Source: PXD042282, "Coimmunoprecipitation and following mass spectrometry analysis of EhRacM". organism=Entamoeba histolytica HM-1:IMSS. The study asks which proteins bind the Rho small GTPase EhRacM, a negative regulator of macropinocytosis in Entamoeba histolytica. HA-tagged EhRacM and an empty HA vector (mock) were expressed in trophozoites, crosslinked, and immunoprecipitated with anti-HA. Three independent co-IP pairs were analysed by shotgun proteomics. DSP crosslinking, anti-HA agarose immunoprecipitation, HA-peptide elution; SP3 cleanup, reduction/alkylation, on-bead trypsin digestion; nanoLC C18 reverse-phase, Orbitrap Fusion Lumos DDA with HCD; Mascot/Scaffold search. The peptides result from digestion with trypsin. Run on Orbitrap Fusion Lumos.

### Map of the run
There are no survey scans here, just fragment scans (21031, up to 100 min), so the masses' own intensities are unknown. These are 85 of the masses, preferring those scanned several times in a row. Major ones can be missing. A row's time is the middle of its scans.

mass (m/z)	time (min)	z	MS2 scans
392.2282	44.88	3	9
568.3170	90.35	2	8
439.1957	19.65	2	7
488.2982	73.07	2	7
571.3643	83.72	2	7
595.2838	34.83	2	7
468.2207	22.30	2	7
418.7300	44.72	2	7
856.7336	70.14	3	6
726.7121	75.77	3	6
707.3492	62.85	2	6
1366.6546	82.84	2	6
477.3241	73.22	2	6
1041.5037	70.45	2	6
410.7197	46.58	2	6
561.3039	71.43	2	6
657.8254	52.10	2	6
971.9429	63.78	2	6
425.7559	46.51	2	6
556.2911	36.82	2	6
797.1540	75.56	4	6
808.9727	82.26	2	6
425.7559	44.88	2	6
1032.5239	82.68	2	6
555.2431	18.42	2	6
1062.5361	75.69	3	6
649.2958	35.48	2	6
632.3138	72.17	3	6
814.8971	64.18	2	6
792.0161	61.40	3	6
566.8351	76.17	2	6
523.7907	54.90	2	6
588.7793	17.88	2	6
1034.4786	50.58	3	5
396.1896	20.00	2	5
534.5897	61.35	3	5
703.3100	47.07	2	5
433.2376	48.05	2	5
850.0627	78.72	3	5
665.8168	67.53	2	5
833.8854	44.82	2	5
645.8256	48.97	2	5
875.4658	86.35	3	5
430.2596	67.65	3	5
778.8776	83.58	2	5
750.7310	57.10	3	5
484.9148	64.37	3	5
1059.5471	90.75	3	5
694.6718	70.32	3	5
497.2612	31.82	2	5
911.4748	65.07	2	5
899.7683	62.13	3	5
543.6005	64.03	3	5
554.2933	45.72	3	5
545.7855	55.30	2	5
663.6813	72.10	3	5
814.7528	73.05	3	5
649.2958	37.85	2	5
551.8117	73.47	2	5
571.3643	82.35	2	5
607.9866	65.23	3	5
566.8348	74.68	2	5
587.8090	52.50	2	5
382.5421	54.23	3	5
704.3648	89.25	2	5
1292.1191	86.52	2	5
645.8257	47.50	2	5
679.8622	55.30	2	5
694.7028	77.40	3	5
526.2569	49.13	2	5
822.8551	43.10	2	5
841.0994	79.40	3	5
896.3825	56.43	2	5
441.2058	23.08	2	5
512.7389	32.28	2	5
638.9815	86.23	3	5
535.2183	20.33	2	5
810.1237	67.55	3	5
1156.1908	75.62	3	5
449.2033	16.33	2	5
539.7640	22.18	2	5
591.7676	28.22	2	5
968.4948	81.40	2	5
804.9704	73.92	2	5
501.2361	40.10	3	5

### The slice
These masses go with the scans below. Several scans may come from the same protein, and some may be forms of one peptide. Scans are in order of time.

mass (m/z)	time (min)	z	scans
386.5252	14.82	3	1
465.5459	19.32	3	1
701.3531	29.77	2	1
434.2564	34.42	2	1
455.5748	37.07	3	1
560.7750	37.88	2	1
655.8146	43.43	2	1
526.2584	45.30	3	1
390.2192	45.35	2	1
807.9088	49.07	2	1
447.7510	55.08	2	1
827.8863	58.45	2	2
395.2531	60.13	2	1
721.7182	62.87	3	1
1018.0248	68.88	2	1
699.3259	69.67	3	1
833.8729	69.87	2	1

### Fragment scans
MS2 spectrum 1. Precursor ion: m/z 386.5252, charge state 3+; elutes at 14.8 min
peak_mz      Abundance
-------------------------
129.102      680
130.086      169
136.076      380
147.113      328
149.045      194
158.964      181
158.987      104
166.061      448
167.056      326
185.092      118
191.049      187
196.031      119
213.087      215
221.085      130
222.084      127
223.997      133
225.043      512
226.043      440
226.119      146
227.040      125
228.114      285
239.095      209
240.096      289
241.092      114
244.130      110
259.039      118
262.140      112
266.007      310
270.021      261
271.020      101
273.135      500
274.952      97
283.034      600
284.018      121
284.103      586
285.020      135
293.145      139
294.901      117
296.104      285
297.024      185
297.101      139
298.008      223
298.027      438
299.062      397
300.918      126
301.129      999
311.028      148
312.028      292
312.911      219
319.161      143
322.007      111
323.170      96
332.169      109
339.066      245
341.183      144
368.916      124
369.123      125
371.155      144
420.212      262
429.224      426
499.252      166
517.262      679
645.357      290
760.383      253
What each peak is: 301.129 -> b2 | 129.102 -> y1-H2O | 517.262 -> y5 | 273.135 -> a2 | 429.224 -> y8++ | 136.076 -> imm Y | 147.113 -> y1 | 645.357 -> y6 | 420.212 -> y4 | 760.383 -> y7 | 130.086 -> y1-NH3 | 499.252 -> y5-H2O | 371.155 -> internal PTGD | 341.183 -> internal PDK | 319.161 -> y3 | 262.140 -> y2 | 244.130 -> y2-H2O | 332.169 -> y9+++
Assignment: YHPDKPTGDK (prob. 99%)

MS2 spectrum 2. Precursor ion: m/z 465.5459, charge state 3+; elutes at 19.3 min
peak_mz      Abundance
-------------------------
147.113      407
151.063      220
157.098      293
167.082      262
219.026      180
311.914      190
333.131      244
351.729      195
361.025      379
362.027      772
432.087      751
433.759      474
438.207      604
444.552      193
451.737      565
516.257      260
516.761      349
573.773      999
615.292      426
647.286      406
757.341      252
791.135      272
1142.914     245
What each peak is: 573.773 -> y9++ | 451.737 -> y7++ | 615.292 -> y10-CH4SO++ | 147.113 -> y1 | 647.286 -> y10++ | 516.257 -> y8++
Assignment: TM(ox)DELRENNEK (prob. 95%)

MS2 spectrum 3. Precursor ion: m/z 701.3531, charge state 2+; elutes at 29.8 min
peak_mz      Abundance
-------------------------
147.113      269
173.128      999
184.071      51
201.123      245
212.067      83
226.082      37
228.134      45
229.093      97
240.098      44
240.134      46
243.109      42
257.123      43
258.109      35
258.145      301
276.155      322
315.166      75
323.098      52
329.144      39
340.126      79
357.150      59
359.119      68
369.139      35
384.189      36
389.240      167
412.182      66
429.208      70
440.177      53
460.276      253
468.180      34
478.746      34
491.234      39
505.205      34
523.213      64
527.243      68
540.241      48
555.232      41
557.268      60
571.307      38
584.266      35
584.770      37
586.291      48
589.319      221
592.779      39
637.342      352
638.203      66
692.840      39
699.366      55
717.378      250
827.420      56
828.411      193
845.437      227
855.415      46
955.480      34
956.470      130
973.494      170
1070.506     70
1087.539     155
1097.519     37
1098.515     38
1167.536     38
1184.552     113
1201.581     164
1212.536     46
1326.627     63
What each peak is: 173.128 -> a2 | 276.155 -> y2 | 258.145 -> y2-H2O | 147.113 -> y1 | 460.276 -> y4 | 717.378 -> y6 | 201.123 -> b2 | 845.437 -> y7 | 589.319 -> y5 | 828.411 -> y7-NH3 | 973.494 -> y8 | 389.240 -> y3 | 1201.581 -> y10 | 1087.539 -> y9 | 956.470 -> y8-NH3 | 1184.552 -> y10-NH3 | 229.093 -> internal NN | 315.166 -> b3 | 429.208 -> b4 | 1070.506 -> y9-NH3 | 412.182 -> b4-NH3 | 557.268 -> b5 | 357.150 -> internal NNQ | 827.420 -> y7-H2O | 699.366 -> y6-H2O | 540.241 -> b5-NH3 | 228.134 -> internal LN | 240.098 -> internal QE-H2O | 257.123 -> internal QQ | 243.109 -> internal NQ | 329.144 -> internal QEA | 692.840 -> parent-NH3++ | 592.779 -> y10-NH3++ | 571.307 -> y5-H2O | 258.109 -> internal QE | 955.480 -> y8-H2O
Assignment: SLNNQQQEAIEK (prob. 99%)

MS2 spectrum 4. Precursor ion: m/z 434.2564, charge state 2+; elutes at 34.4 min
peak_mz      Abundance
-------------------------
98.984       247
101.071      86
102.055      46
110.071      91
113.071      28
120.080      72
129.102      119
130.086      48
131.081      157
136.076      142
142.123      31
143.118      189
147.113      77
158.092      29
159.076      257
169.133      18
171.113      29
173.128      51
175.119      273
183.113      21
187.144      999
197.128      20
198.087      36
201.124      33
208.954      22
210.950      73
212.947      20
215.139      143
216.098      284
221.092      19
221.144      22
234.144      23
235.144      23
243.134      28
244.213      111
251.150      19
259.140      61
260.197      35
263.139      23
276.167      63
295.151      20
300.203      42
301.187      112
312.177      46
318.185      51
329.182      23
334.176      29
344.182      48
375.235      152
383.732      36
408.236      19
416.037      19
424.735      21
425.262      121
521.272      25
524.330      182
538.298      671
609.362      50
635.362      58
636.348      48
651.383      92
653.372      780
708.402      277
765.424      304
What each peak is: 187.144 -> a2 | 653.372 -> y5 | 175.119 -> y1 | 524.330 -> y4 | 215.139 -> b2 | 425.262 -> y3 | 110.071 -> imm H | 635.362 -> y5-H2O | 318.185 -> y5-H2O++ | 344.182 -> b3 | 636.348 -> y5-NH3 | 312.177 -> y2 | 102.055 -> imm E | 383.732 -> y6++ | 158.092 -> y1-NH3 | 243.134 -> internal IE | 197.128 -> b2-H2O | 295.151 -> y2-NH3 | 251.150 -> internal LH | 408.236 -> y3-NH3
Assignment: TIEVLHR (prob. 99%)
Apparently also in the isolation window: TGGIYVTR (2+, m/z 433.74): 159.076 -> b2 | 216.098 -> b3 | 276.167 -> y2 | 329.182 -> b4 | 375.235 -> y3 | 538.298 -> y4 | 651.383 -> y5 | 708.402 -> y6 | 765.424 -> y7

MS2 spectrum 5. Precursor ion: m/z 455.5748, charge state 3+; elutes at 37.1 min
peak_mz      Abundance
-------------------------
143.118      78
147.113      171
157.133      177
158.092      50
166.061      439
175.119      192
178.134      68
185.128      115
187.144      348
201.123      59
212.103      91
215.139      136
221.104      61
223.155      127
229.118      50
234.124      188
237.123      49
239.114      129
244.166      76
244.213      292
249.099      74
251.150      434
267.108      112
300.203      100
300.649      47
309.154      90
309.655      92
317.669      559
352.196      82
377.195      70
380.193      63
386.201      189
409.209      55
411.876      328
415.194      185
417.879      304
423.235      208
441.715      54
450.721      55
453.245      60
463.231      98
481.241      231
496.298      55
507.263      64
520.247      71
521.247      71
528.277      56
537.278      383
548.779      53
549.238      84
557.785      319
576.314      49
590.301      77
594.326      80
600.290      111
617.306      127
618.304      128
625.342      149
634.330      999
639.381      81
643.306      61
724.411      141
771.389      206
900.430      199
What each peak is: 634.330 -> y5 | 317.669 -> y5++ | 251.150 -> b2 | 537.278 -> y4 | 187.144 -> internal TI-CO | 557.785 -> y9++ | 417.879 -> y10+++ | 481.241 -> internal HTIE | 423.235 -> y3 | 771.389 -> y6 | 900.430 -> y7 | 175.119 -> y1 | 386.201 -> y6++ | 215.139 -> internal TI | 239.114 -> internal HT | 223.155 -> a2 | 617.306 -> y5-NH3 | 267.108 -> internal EH | 463.231 -> b8-NH3++ | 212.103 -> internal PN | 309.154 -> y5-NH3++ | 352.196 -> b3 | 594.326 -> b5 | 249.099 -> internal EH-H2O | 520.247 -> y4-NH3 | 377.195 -> y6-H2O++ | 507.263 -> y8++ | 380.193 -> internal IEH | 221.104 -> internal HT-H2O | 450.721 -> y7++ | 441.715 -> y7-H2O++ | 548.779 -> y9-H2O++ | 158.092 -> y1-NH3 | 576.314 -> b5-H2O
Assignment: IHTIEHPNFTR (prob. 99%)

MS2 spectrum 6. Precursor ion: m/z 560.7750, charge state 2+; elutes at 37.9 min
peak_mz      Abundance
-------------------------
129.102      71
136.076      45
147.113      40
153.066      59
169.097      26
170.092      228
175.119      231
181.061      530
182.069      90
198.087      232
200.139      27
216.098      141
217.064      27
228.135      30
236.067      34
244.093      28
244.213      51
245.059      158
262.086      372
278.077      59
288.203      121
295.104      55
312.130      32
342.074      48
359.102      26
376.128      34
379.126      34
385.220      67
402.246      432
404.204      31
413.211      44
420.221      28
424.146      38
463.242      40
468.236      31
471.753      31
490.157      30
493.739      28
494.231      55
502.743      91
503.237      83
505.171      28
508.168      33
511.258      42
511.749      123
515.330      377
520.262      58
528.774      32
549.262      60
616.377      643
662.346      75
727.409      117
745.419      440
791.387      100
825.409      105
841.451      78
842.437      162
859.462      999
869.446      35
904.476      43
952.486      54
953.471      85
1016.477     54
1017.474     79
What each peak is: 859.462 -> y7 | 616.377 -> y5 | 745.419 -> y6 | 402.246 -> y3 | 515.330 -> y4 | 262.086 -> b2 | 198.087 -> b2-CH4SO | 175.119 -> y1 | 842.437 -> y7-NH3 | 245.059 -> b2-NH3 | 288.203 -> y2 | 727.409 -> y6-H2O | 841.451 -> y7-H2O | 385.220 -> y3-NH3 | 376.128 -> b3 | 312.130 -> b3-CH4SO | 528.774 -> parent-CH4SO++ | 228.135 -> internal IN | 505.171 -> b4 | 244.093 -> internal NE | 200.139 -> internal IN-CO | 359.102 -> b3-NH3
Assignment: NM(ox)NETINLR (prob. 99%)
Apparently also in the isolation window: TNIEIETGSR (2+, m/z 560.29): 216.098 -> b2 | 420.221 -> y4 | 549.262 -> y5 | 662.346 -> y6 | 791.387 -> y7 | 904.476 -> y8

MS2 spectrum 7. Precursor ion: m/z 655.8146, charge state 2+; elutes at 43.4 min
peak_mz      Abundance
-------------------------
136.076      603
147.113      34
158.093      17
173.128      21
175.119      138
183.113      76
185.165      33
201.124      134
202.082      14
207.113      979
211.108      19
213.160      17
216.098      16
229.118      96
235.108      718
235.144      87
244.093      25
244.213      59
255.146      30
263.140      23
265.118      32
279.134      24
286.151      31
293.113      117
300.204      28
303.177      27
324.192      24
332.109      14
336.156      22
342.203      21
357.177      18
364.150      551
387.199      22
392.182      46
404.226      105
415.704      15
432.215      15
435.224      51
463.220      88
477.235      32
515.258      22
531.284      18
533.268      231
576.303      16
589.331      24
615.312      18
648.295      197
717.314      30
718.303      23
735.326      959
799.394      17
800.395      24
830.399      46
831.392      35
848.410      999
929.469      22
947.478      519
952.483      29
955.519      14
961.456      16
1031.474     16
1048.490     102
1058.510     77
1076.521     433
What each peak is: 848.410 -> y7 | 207.113 -> a2 | 735.326 -> y6 | 235.108 -> b2 | 136.076 -> imm Y | 364.150 -> b3 | 947.478 -> y8 | 1076.521 -> y9 | 533.268 -> y4 | 648.295 -> y5 | 175.119 -> y1 | 201.124 -> internal LS | 293.113 -> internal YE | 404.226 -> y3 | 229.118 -> internal EV | 463.220 -> b4 | 1058.510 -> y9-H2O | 183.113 -> internal LS-H2O | 435.224 -> a4 | 392.182 -> internal YEV | 830.399 -> y7-H2O | 831.392 -> y7-NH3 | 185.165 -> internal VL-CO | 265.118 -> internal YE-CO | 286.151 -> y2-NH3 | 717.314 -> y6-H2O | 303.177 -> y2 | 324.192 -> internal EVL-H2O | 718.303 -> y6-NH3 | 515.258 -> y4-H2O | 929.469 -> y8-H2O | 387.199 -> y3-NH3 | 336.156 -> a3 | 173.128 -> internal LS-CO | 342.203 -> internal EVL | 211.108 -> internal EV-H2O | 213.160 -> internal VL | 158.093 -> y1-NH3 | 576.303 -> b5 | 415.704 -> y7-H2O++ | 332.109 -> internal SDE
Assignment: AYEVLSDETQR (prob. 99%)

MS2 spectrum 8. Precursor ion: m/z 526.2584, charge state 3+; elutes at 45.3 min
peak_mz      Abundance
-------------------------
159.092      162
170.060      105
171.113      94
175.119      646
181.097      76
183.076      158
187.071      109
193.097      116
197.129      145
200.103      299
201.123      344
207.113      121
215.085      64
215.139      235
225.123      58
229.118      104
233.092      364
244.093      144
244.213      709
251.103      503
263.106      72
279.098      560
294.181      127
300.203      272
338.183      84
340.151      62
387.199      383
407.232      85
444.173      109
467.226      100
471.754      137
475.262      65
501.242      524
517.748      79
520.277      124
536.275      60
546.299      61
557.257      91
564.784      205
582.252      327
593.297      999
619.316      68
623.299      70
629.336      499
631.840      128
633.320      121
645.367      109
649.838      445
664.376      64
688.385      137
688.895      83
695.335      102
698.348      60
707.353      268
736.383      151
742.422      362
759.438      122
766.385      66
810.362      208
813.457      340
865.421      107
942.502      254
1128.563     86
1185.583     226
What each peak is: 593.297 -> y11++ | 175.119 -> y1 | 279.098 -> b2 | 501.242 -> y4 | 251.103 -> a2 | 629.336 -> y5 | 649.838 -> y12++ | 387.199 -> y3 | 742.422 -> y6 | 201.123 -> internal DL-CO | 813.457 -> y7 | 707.353 -> y13++ | 942.502 -> y8 | 1185.583 -> y11 | 564.784 -> y10++ | 244.093 -> internal GGE | 471.754 -> y8++ | 187.071 -> internal GE | 229.118 -> internal DL | 171.113 -> internal LG | 1128.563 -> y10 | 407.232 -> y7++ | 698.348 -> y13-H2O++ | 536.275 -> y9++
Assignment: YDLGGEEALKNPDR (prob. 99%)

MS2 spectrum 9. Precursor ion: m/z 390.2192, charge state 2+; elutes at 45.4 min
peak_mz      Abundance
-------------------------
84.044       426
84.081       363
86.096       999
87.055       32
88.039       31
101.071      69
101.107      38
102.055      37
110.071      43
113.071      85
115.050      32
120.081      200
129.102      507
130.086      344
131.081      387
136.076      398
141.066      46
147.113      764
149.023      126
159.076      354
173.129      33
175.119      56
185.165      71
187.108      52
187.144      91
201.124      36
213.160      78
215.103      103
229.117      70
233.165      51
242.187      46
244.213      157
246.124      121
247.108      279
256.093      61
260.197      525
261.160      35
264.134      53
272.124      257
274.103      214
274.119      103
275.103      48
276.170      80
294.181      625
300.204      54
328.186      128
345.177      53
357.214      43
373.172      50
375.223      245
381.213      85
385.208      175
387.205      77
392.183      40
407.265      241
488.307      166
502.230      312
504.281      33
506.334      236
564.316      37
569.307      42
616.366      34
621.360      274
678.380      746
What each peak is: 86.096 -> imm L/I | 147.113 -> y1 | 678.380 -> y6 | 294.181 -> y2 | 129.102 -> y1-H2O | 131.081 -> a2 | 84.081 -> imm K-NH3 | 159.076 -> b2 | 130.086 -> y1-NH3 | 621.360 -> y5 | 272.124 -> internal GDV | 407.265 -> y3 | 506.334 -> y4 | 274.103 -> b3 | 120.081 -> imm F | 385.208 -> internal GDVL | 328.186 -> internal DVL | 215.103 -> internal DV | 381.213 -> parent-H2O++ | 276.170 -> y2-H2O | 213.160 -> internal VL | 185.165 -> internal VL-CO | 256.093 -> b3-H2O | 345.177 -> a4 | 187.108 -> internal DV-CO | 233.165 -> internal LF-CO | 373.172 -> b4 | 141.066 -> b2-H2O | 101.107 -> imm K | 261.160 -> internal LF | 88.039 -> imm D
Assignment: TGDVLFK (prob. 99%)

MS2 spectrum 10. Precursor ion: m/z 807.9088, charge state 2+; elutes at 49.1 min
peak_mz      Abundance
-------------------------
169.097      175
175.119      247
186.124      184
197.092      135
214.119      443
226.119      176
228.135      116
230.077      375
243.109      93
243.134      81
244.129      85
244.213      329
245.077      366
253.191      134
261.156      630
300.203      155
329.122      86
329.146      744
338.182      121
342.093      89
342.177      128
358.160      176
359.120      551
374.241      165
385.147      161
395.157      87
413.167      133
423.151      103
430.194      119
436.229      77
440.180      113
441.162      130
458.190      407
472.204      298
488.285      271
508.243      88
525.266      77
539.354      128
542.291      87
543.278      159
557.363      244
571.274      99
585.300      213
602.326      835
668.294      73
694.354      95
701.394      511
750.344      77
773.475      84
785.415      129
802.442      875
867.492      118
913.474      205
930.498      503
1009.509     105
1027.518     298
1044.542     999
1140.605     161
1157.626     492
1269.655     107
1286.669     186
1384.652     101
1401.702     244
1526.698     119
What each peak is: 1044.542 -> y9 | 802.442 -> y7 | 602.326 -> y5 | 329.146 -> b3 | 261.156 -> y2 | 359.120 -> internal NDE | 701.394 -> y6 | 930.498 -> y8 | 1157.626 -> y10 | 214.119 -> b2 | 458.190 -> b4 | 230.077 -> internal ND | 245.077 -> internal DE | 472.204 -> internal NDEL | 1027.518 -> y9-NH3 | 488.285 -> y4 | 1401.702 -> y12 | 585.300 -> y5-NH3 | 913.474 -> y8-NH3 | 1286.669 -> y11 | 186.124 -> a2 | 358.160 -> internal DEL | 374.241 -> y3 | 1140.605 -> y10-NH3 | 543.278 -> a5 | 197.092 -> b2-NH3 | 441.162 -> b4-NH3 | 785.415 -> y7-NH3 | 342.177 -> internal NNL | 430.194 -> a4 | 228.135 -> internal LN | 440.180 -> b4-H2O | 1269.655 -> y11-NH3 | 571.274 -> b5 | 243.109 -> internal NQ | 244.129 -> y2-NH3 | 243.134 -> internal EL | 668.294 -> b6-NH3
Assignment: VNDELNQTVNNLNK (prob. 99%)

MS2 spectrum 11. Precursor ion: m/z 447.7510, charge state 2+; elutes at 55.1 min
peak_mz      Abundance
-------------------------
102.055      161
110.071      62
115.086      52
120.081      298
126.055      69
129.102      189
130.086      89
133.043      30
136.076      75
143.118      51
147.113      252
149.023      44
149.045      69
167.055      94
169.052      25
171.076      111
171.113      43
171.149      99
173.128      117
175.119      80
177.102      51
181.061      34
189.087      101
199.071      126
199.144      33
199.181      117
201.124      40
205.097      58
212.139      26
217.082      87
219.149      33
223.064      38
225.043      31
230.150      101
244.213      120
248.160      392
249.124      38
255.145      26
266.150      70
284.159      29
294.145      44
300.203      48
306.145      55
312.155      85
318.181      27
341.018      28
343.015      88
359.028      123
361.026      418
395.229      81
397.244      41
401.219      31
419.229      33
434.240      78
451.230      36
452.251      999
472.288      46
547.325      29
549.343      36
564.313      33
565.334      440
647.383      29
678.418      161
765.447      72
What each peak is: 452.251 -> y4 | 565.334 -> y5 | 248.160 -> y2 | 120.081 -> imm F | 147.113 -> y1 | 129.102 -> y1-H2O | 678.418 -> y6 | 102.055 -> a1 | 199.071 -> b2-H2O | 173.128 -> internal SL-CO | 230.150 -> y2-H2O | 189.087 -> a2 | 130.086 -> y1-NH3 | 217.082 -> b2 | 312.155 -> b3-H2O | 395.229 -> y3 | 434.240 -> y4-H2O | 765.447 -> y7 | 205.097 -> internal GF | 306.145 -> internal GFT | 177.102 -> internal GF-CO | 143.118 -> internal IG-CO | 171.113 -> internal IG | 201.124 -> internal SL | 249.124 -> internal FT | 419.229 -> internal IGFT | 547.325 -> y5-H2O | 318.181 -> internal IGF
Assignment: ESLIGFTK (prob. 99%)

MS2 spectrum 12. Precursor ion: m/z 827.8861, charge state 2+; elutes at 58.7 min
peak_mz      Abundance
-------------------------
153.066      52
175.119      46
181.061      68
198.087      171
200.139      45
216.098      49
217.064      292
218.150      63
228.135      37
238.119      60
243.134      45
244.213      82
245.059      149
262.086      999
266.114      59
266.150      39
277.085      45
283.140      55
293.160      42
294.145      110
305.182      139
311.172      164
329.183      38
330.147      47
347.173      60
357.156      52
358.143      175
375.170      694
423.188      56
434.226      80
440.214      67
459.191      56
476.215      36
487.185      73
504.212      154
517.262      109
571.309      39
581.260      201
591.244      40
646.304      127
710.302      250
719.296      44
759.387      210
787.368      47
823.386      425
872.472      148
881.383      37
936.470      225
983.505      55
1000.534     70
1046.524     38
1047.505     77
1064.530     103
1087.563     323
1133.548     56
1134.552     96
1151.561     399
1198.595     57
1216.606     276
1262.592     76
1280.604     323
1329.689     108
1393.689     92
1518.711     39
What each peak is: 262.086 -> b2 | 375.170 -> b3 | 823.386 -> y7 | 1151.561 -> y10 | 1087.563 -> y10-CH4SO | 1280.604 -> y11 | 1216.606 -> y11-CH4SO | 710.302 -> y6 | 936.470 -> y8 | 759.387 -> y7-CH4SO | 581.260 -> y5 | 358.143 -> b3-NH3 | 198.087 -> b2-CH4SO | 311.172 -> b3-CH4SO | 504.212 -> b4 | 245.059 -> b2-NH3 | 872.472 -> y8-CH4SO | 305.182 -> y3 | 646.304 -> y6-CH4SO | 517.262 -> y5-CH4SO | 1329.689 -> y12-CH4SO | 1064.530 -> y9 | 1393.689 -> y12 | 434.226 -> y4 | 1047.505 -> y9-NH3 | 1262.592 -> y11-H2O | 487.185 -> b4-NH3 | 1000.534 -> y9-CH4SO | 440.214 -> b4-CH4SO | 218.150 -> y2 | 347.173 -> a3 | 1133.548 -> y10-H2O | 357.156 -> b3-H2O | 216.098 -> internal SQ | 200.139 -> y2-H2O | 243.134 -> internal LE | 277.085 -> internal EM(ox) | 719.296 -> b6 | 591.244 -> b5 | 1046.524 -> y9-H2O | 329.183 -> internal SQI | 228.135 -> internal NL | 476.215 -> a4
Assignment: M(ox)NLESQILEM(ox)ESAK (prob. 99%)

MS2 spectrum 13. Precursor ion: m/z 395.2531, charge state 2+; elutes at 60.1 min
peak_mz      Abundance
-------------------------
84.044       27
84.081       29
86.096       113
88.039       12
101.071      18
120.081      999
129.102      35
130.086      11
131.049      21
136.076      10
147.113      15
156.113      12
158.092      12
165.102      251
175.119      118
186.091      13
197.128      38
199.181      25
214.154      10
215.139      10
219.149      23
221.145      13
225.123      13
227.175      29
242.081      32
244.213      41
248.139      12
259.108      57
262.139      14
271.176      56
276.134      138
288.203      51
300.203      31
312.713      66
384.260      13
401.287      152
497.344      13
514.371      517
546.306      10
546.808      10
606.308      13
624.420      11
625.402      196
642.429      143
What each peak is: 120.081 -> imm F | 514.371 -> y4 | 625.402 -> y6-NH3 | 401.287 -> y3 | 642.429 -> y6 | 276.134 -> b3 | 175.119 -> y1 | 86.096 -> imm L/I | 271.176 -> y2-NH3 | 288.203 -> y2 | 227.175 -> internal LI | 199.181 -> internal LI-CO | 384.260 -> y3-NH3 | 497.344 -> y4-NH3 | 248.139 -> a3 | 158.092 -> y1-NH3
Assignment: FGALIIR (prob. 99%)

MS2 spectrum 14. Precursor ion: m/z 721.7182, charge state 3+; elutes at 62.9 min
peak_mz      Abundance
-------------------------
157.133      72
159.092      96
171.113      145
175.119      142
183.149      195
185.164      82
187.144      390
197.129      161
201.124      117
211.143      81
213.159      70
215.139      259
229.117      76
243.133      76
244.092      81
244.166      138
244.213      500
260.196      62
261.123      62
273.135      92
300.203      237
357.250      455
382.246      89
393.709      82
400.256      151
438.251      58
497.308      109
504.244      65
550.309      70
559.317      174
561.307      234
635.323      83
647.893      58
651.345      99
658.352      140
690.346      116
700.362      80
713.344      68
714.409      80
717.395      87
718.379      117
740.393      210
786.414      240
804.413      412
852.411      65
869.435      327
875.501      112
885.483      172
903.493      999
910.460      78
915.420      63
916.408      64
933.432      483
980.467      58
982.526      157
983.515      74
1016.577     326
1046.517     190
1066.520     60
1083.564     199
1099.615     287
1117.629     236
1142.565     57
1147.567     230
What each peak is: 903.493 -> b9 | 933.432 -> y8 | 357.250 -> y3 | 187.144 -> internal IT-CO | 869.435 -> y8-CH4SO | 1016.577 -> b10 | 1099.615 -> b11-H2O | 215.139 -> internal IT | 786.414 -> b8-H2O | 1117.629 -> b11 | 561.307 -> y5 | 1147.567 -> y10 | 740.393 -> y7-CH4SO | 1083.564 -> y10-CH4SO | 183.149 -> internal PI-CO | 1046.517 -> y9 | 559.317 -> b11++ | 885.483 -> b9-H2O | 197.129 -> internal IT-H2O | 982.526 -> y9-CH4SO | 400.256 -> b4 | 171.113 -> internal GI | 690.346 -> y6 | 875.501 -> a9 | 497.308 -> b5 | 382.246 -> b4-H2O | 717.395 -> b7 | 185.164 -> internal VI-CO | 393.709 -> b8-H2O++ | 244.092 -> internal EN | 211.143 -> internal PI | 700.362 -> b7-NH3 | 243.133 -> internal IE | 213.159 -> internal VI | 550.309 -> b11-H2O++ | 504.244 -> internal PYGSV | 916.408 -> y8-NH3 | 915.420 -> y8-H2O | 261.123 -> internal PY | 260.196 -> y2
Assignment: KGITPYGSVITIENEGM(ox)PIK (prob. 99%)

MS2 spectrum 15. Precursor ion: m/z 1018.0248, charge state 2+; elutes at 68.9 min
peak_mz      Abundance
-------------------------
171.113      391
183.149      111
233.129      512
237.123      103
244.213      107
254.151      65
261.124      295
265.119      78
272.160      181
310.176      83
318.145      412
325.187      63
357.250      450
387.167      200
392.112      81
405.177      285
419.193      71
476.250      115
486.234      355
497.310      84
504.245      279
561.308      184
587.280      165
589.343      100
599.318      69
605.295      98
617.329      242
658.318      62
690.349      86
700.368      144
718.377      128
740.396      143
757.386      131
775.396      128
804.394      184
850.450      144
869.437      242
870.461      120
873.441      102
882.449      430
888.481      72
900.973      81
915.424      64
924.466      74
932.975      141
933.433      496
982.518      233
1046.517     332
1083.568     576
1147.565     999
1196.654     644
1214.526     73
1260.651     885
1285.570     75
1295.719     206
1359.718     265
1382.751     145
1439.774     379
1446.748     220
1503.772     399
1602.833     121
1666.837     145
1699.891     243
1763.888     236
Against scan 14, this peptide measures about 128.10 Da lighter. The peaks in common include that scan's y3, y5, y6, y8, y9 and y10. Moved by the same mass: that scan's b4 to 272.160 (b3 here), b9 to 775.396 (b8 here), b10 to 888.481 (b9 here).
What each peak is: 1147.565 -> y10 | 1260.651 -> y11 | 1196.654 -> y11-CH4SO | 1083.568 -> y10-CH4SO | 233.129 -> internal PY-CO | 933.433 -> y8 | 357.250 -> y3 | 882.449 -> y16++ | 318.145 -> internal PYG | 1503.772 -> y14 | 171.113 -> b2 | 1439.774 -> y14-CH4SO | 1046.517 -> y9 | 261.124 -> internal PY | 405.177 -> internal PYGS | 504.245 -> internal PYGSV | 1359.718 -> y12 | 1699.891 -> y16-CH4SO | 869.437 -> y8-CH4SO | 617.329 -> internal PYGSVI | 1763.888 -> y16 | 982.518 -> y9-CH4SO | 1446.748 -> y13 | 1295.719 -> y12-CH4SO | 561.308 -> y5 | 804.394 -> y7 | 272.160 -> b3 | 1382.751 -> y13-CH4SO | 1666.837 -> y15 | 850.450 -> y16-CH4SO++ | 740.396 -> y7-CH4SO | 932.975 -> y17++ | 757.386 -> b8-H2O | 775.396 -> b8 | 1602.833 -> y15-CH4SO | 873.441 -> y16-H2O++ | 690.349 -> y6 | 497.310 -> y5-CH4SO | 900.973 -> y17-CH4SO++ | 924.466 -> y17-NH3++ | 888.481 -> b9 | 419.193 -> internal TPYG | 254.151 -> b3-H2O | 915.424 -> y8-H2O | 658.318 -> b7-H2O
Assignment: GITPYGSVITIENEGM(ox)PIK (prob. 99%)

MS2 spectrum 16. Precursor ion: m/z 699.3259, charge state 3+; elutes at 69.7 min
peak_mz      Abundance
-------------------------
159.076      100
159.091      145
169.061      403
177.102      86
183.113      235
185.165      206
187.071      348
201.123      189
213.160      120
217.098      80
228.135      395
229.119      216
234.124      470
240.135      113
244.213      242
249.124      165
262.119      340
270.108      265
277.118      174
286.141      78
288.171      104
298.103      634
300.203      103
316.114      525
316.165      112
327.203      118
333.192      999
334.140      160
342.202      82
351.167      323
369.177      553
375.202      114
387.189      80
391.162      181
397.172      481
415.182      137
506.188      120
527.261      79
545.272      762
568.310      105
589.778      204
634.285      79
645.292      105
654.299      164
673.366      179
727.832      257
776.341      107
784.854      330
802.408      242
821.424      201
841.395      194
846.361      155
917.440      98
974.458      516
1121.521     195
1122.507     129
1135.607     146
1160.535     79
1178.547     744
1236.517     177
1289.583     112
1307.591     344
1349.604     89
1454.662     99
What each peak is: 333.192 -> y2 | 545.272 -> y4 | 1178.547 -> y10 | 298.103 -> b3-H2O | 316.114 -> b3 | 974.458 -> y8 | 397.172 -> b4-H2O | 234.124 -> internal NF-CO | 169.061 -> b2-H2O | 228.135 -> internal IN | 187.071 -> b2 | 1307.591 -> y11 | 262.119 -> internal NF | 784.854 -> y13++ | 727.832 -> y12++ | 802.408 -> y6 | 229.119 -> internal EV | 185.165 -> internal VI-CO | 589.778 -> y10++ | 1121.521 -> y9 | 841.395 -> y14++ | 201.123 -> internal EV-CO | 391.162 -> internal NFE | 673.366 -> y5 | 277.118 -> internal FE | 249.124 -> internal FE-CO | 654.299 -> y11++ | 334.140 -> internal FEG | 159.091 -> imm W | 415.182 -> b4 | 1122.507 -> b10 | 213.160 -> internal VI | 327.203 -> internal VIN | 375.202 -> internal INF | 316.165 -> y2-NH3 | 1289.583 -> y11-H2O | 645.292 -> y11-H2O++ | 159.076 -> a2 | 1454.662 -> y12 | 917.440 -> y7 | 342.202 -> internal EVI | 387.189 -> a4 | 1160.535 -> y10-H2O | 527.261 -> y4-H2O | 286.141 -> internal GEV
Assignment: EGEVINFEGFGDEKPDWK (prob. 99%)

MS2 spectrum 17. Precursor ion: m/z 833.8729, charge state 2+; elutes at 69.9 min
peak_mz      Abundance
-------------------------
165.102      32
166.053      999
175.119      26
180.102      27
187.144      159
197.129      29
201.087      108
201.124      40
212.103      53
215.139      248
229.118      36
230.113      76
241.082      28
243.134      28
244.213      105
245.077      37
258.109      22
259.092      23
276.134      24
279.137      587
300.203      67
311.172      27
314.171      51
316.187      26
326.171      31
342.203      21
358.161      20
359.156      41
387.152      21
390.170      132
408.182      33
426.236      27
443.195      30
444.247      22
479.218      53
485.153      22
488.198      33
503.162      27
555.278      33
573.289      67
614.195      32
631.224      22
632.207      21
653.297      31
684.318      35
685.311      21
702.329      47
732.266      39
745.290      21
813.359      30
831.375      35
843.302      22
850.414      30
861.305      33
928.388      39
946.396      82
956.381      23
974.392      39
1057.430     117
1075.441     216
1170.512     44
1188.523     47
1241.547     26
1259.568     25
What each peak is: 166.053 -> y1 | 279.137 -> y2 | 215.139 -> b2 | 1075.441 -> b9 | 187.144 -> a2 | 390.170 -> y3-H2O | 1057.430 -> b9-H2O | 201.087 -> internal AE | 946.396 -> b8 | 230.113 -> internal TQ | 573.289 -> b5 | 479.218 -> y4 | 212.103 -> internal TQ-H2O | 314.171 -> internal ELA | 702.329 -> b6 | 1188.523 -> b10 | 1170.512 -> b10-H2O | 359.156 -> internal TQE | 928.388 -> b8-H2O | 245.077 -> internal ED | 831.375 -> b7 | 684.318 -> b6-H2O | 555.278 -> b5-H2O | 488.198 -> internal TQEE | 408.182 -> y3 | 813.359 -> b7-H2O | 197.129 -> b2-H2O | 241.082 -> internal EE-H2O | 243.134 -> internal EL | 426.236 -> b4-H2O | 503.162 -> internal EEED | 316.187 -> b3 | 1241.547 -> b11-H2O | 1259.568 -> b11 | 259.092 -> internal EE | 258.109 -> internal QE | 444.247 -> b4 | 387.152 -> internal QEE | 685.311 -> b6-NH3 | 358.161 -> internal DEL
Assignment: TLTQEEEDELAELM(ox) (prob. 99%)

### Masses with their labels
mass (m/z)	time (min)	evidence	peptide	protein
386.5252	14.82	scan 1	YHPDKPTGDK	DNAJ homolog subfamily A member 1, putative (C4LV33)
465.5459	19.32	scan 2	TM(ox)DELRENNEK	SNF7 family protein (C4M1A5)
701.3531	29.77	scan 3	SLNNQQQEAIEK	DNAJ homolog subfamily A member 1, putative (C4LV33)
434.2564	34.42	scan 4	TIEVLHR	DNAJ homolog subfamily A member 1, putative (C4LV33)
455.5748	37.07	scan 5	IHTIEHPNFTR	DNAJ homolog subfamily A member 1, putative (C4LV33)
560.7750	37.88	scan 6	NM(ox)NETINLR	SNF7 family protein (C4M1A5)
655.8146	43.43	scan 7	AYEVLSDETQR	DNAJ homolog subfamily A member 1, putative (C4LV33)
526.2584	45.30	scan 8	YDLGGEEALKNPDR	DNAJ homolog subfamily A member 1, putative (C4LV33)
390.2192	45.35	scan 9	TGDVLFK	DNAJ homolog subfamily A member 1, putative (C4LV33)
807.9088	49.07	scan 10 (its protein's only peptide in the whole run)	VNDELNQTVNNLNK	Uncharacterized protein (C4M894) (rests on one peptide)
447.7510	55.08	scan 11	ESLIGFTK	DNAJ homolog subfamily A member 1, putative (C4LV33)
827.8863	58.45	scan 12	M(ox)NLESQILEM(ox)ESAK	SNF7 family protein (C4M1A5)
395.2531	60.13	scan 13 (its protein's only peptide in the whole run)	FGALIIR	trf1 (rests on one peptide)
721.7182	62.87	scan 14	KGITPYGSVITIENEGM(ox)PIK	DNAJ homolog subfamily A member 1, putative (C4LV33)
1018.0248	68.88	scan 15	GITPYGSVITIENEGM(ox)PIK	DNAJ homolog subfamily A member 1, putative (C4LV33)
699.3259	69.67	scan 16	EGEVINFEGFGDEKPDWK	DNAJ homolog subfamily A member 1, putative (C4LV33)
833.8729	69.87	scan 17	TLTQEEEDELAELM(ox)	SNF7 family protein (C4M1A5)

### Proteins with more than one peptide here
- Scans 1, 3, 4, 5, 7, 8, 9, 11, 14, 15 and 16: 11 peptides of DNAJ homolog subfamily A member 1, putative (EHI_182520, C4LV33). These scans cover residues 41-50, 59-69, 72-85, 129-135, 223-258, 273-280, 295-314 and 333-344 of its 346 residues.
- Scans 2, 6, 12 and 17: 4 peptides of SNF7 family protein (EHI_169820, C4M1A5). These scans cover residues 66-88, 119-129 and 191-204 of its 204 residues.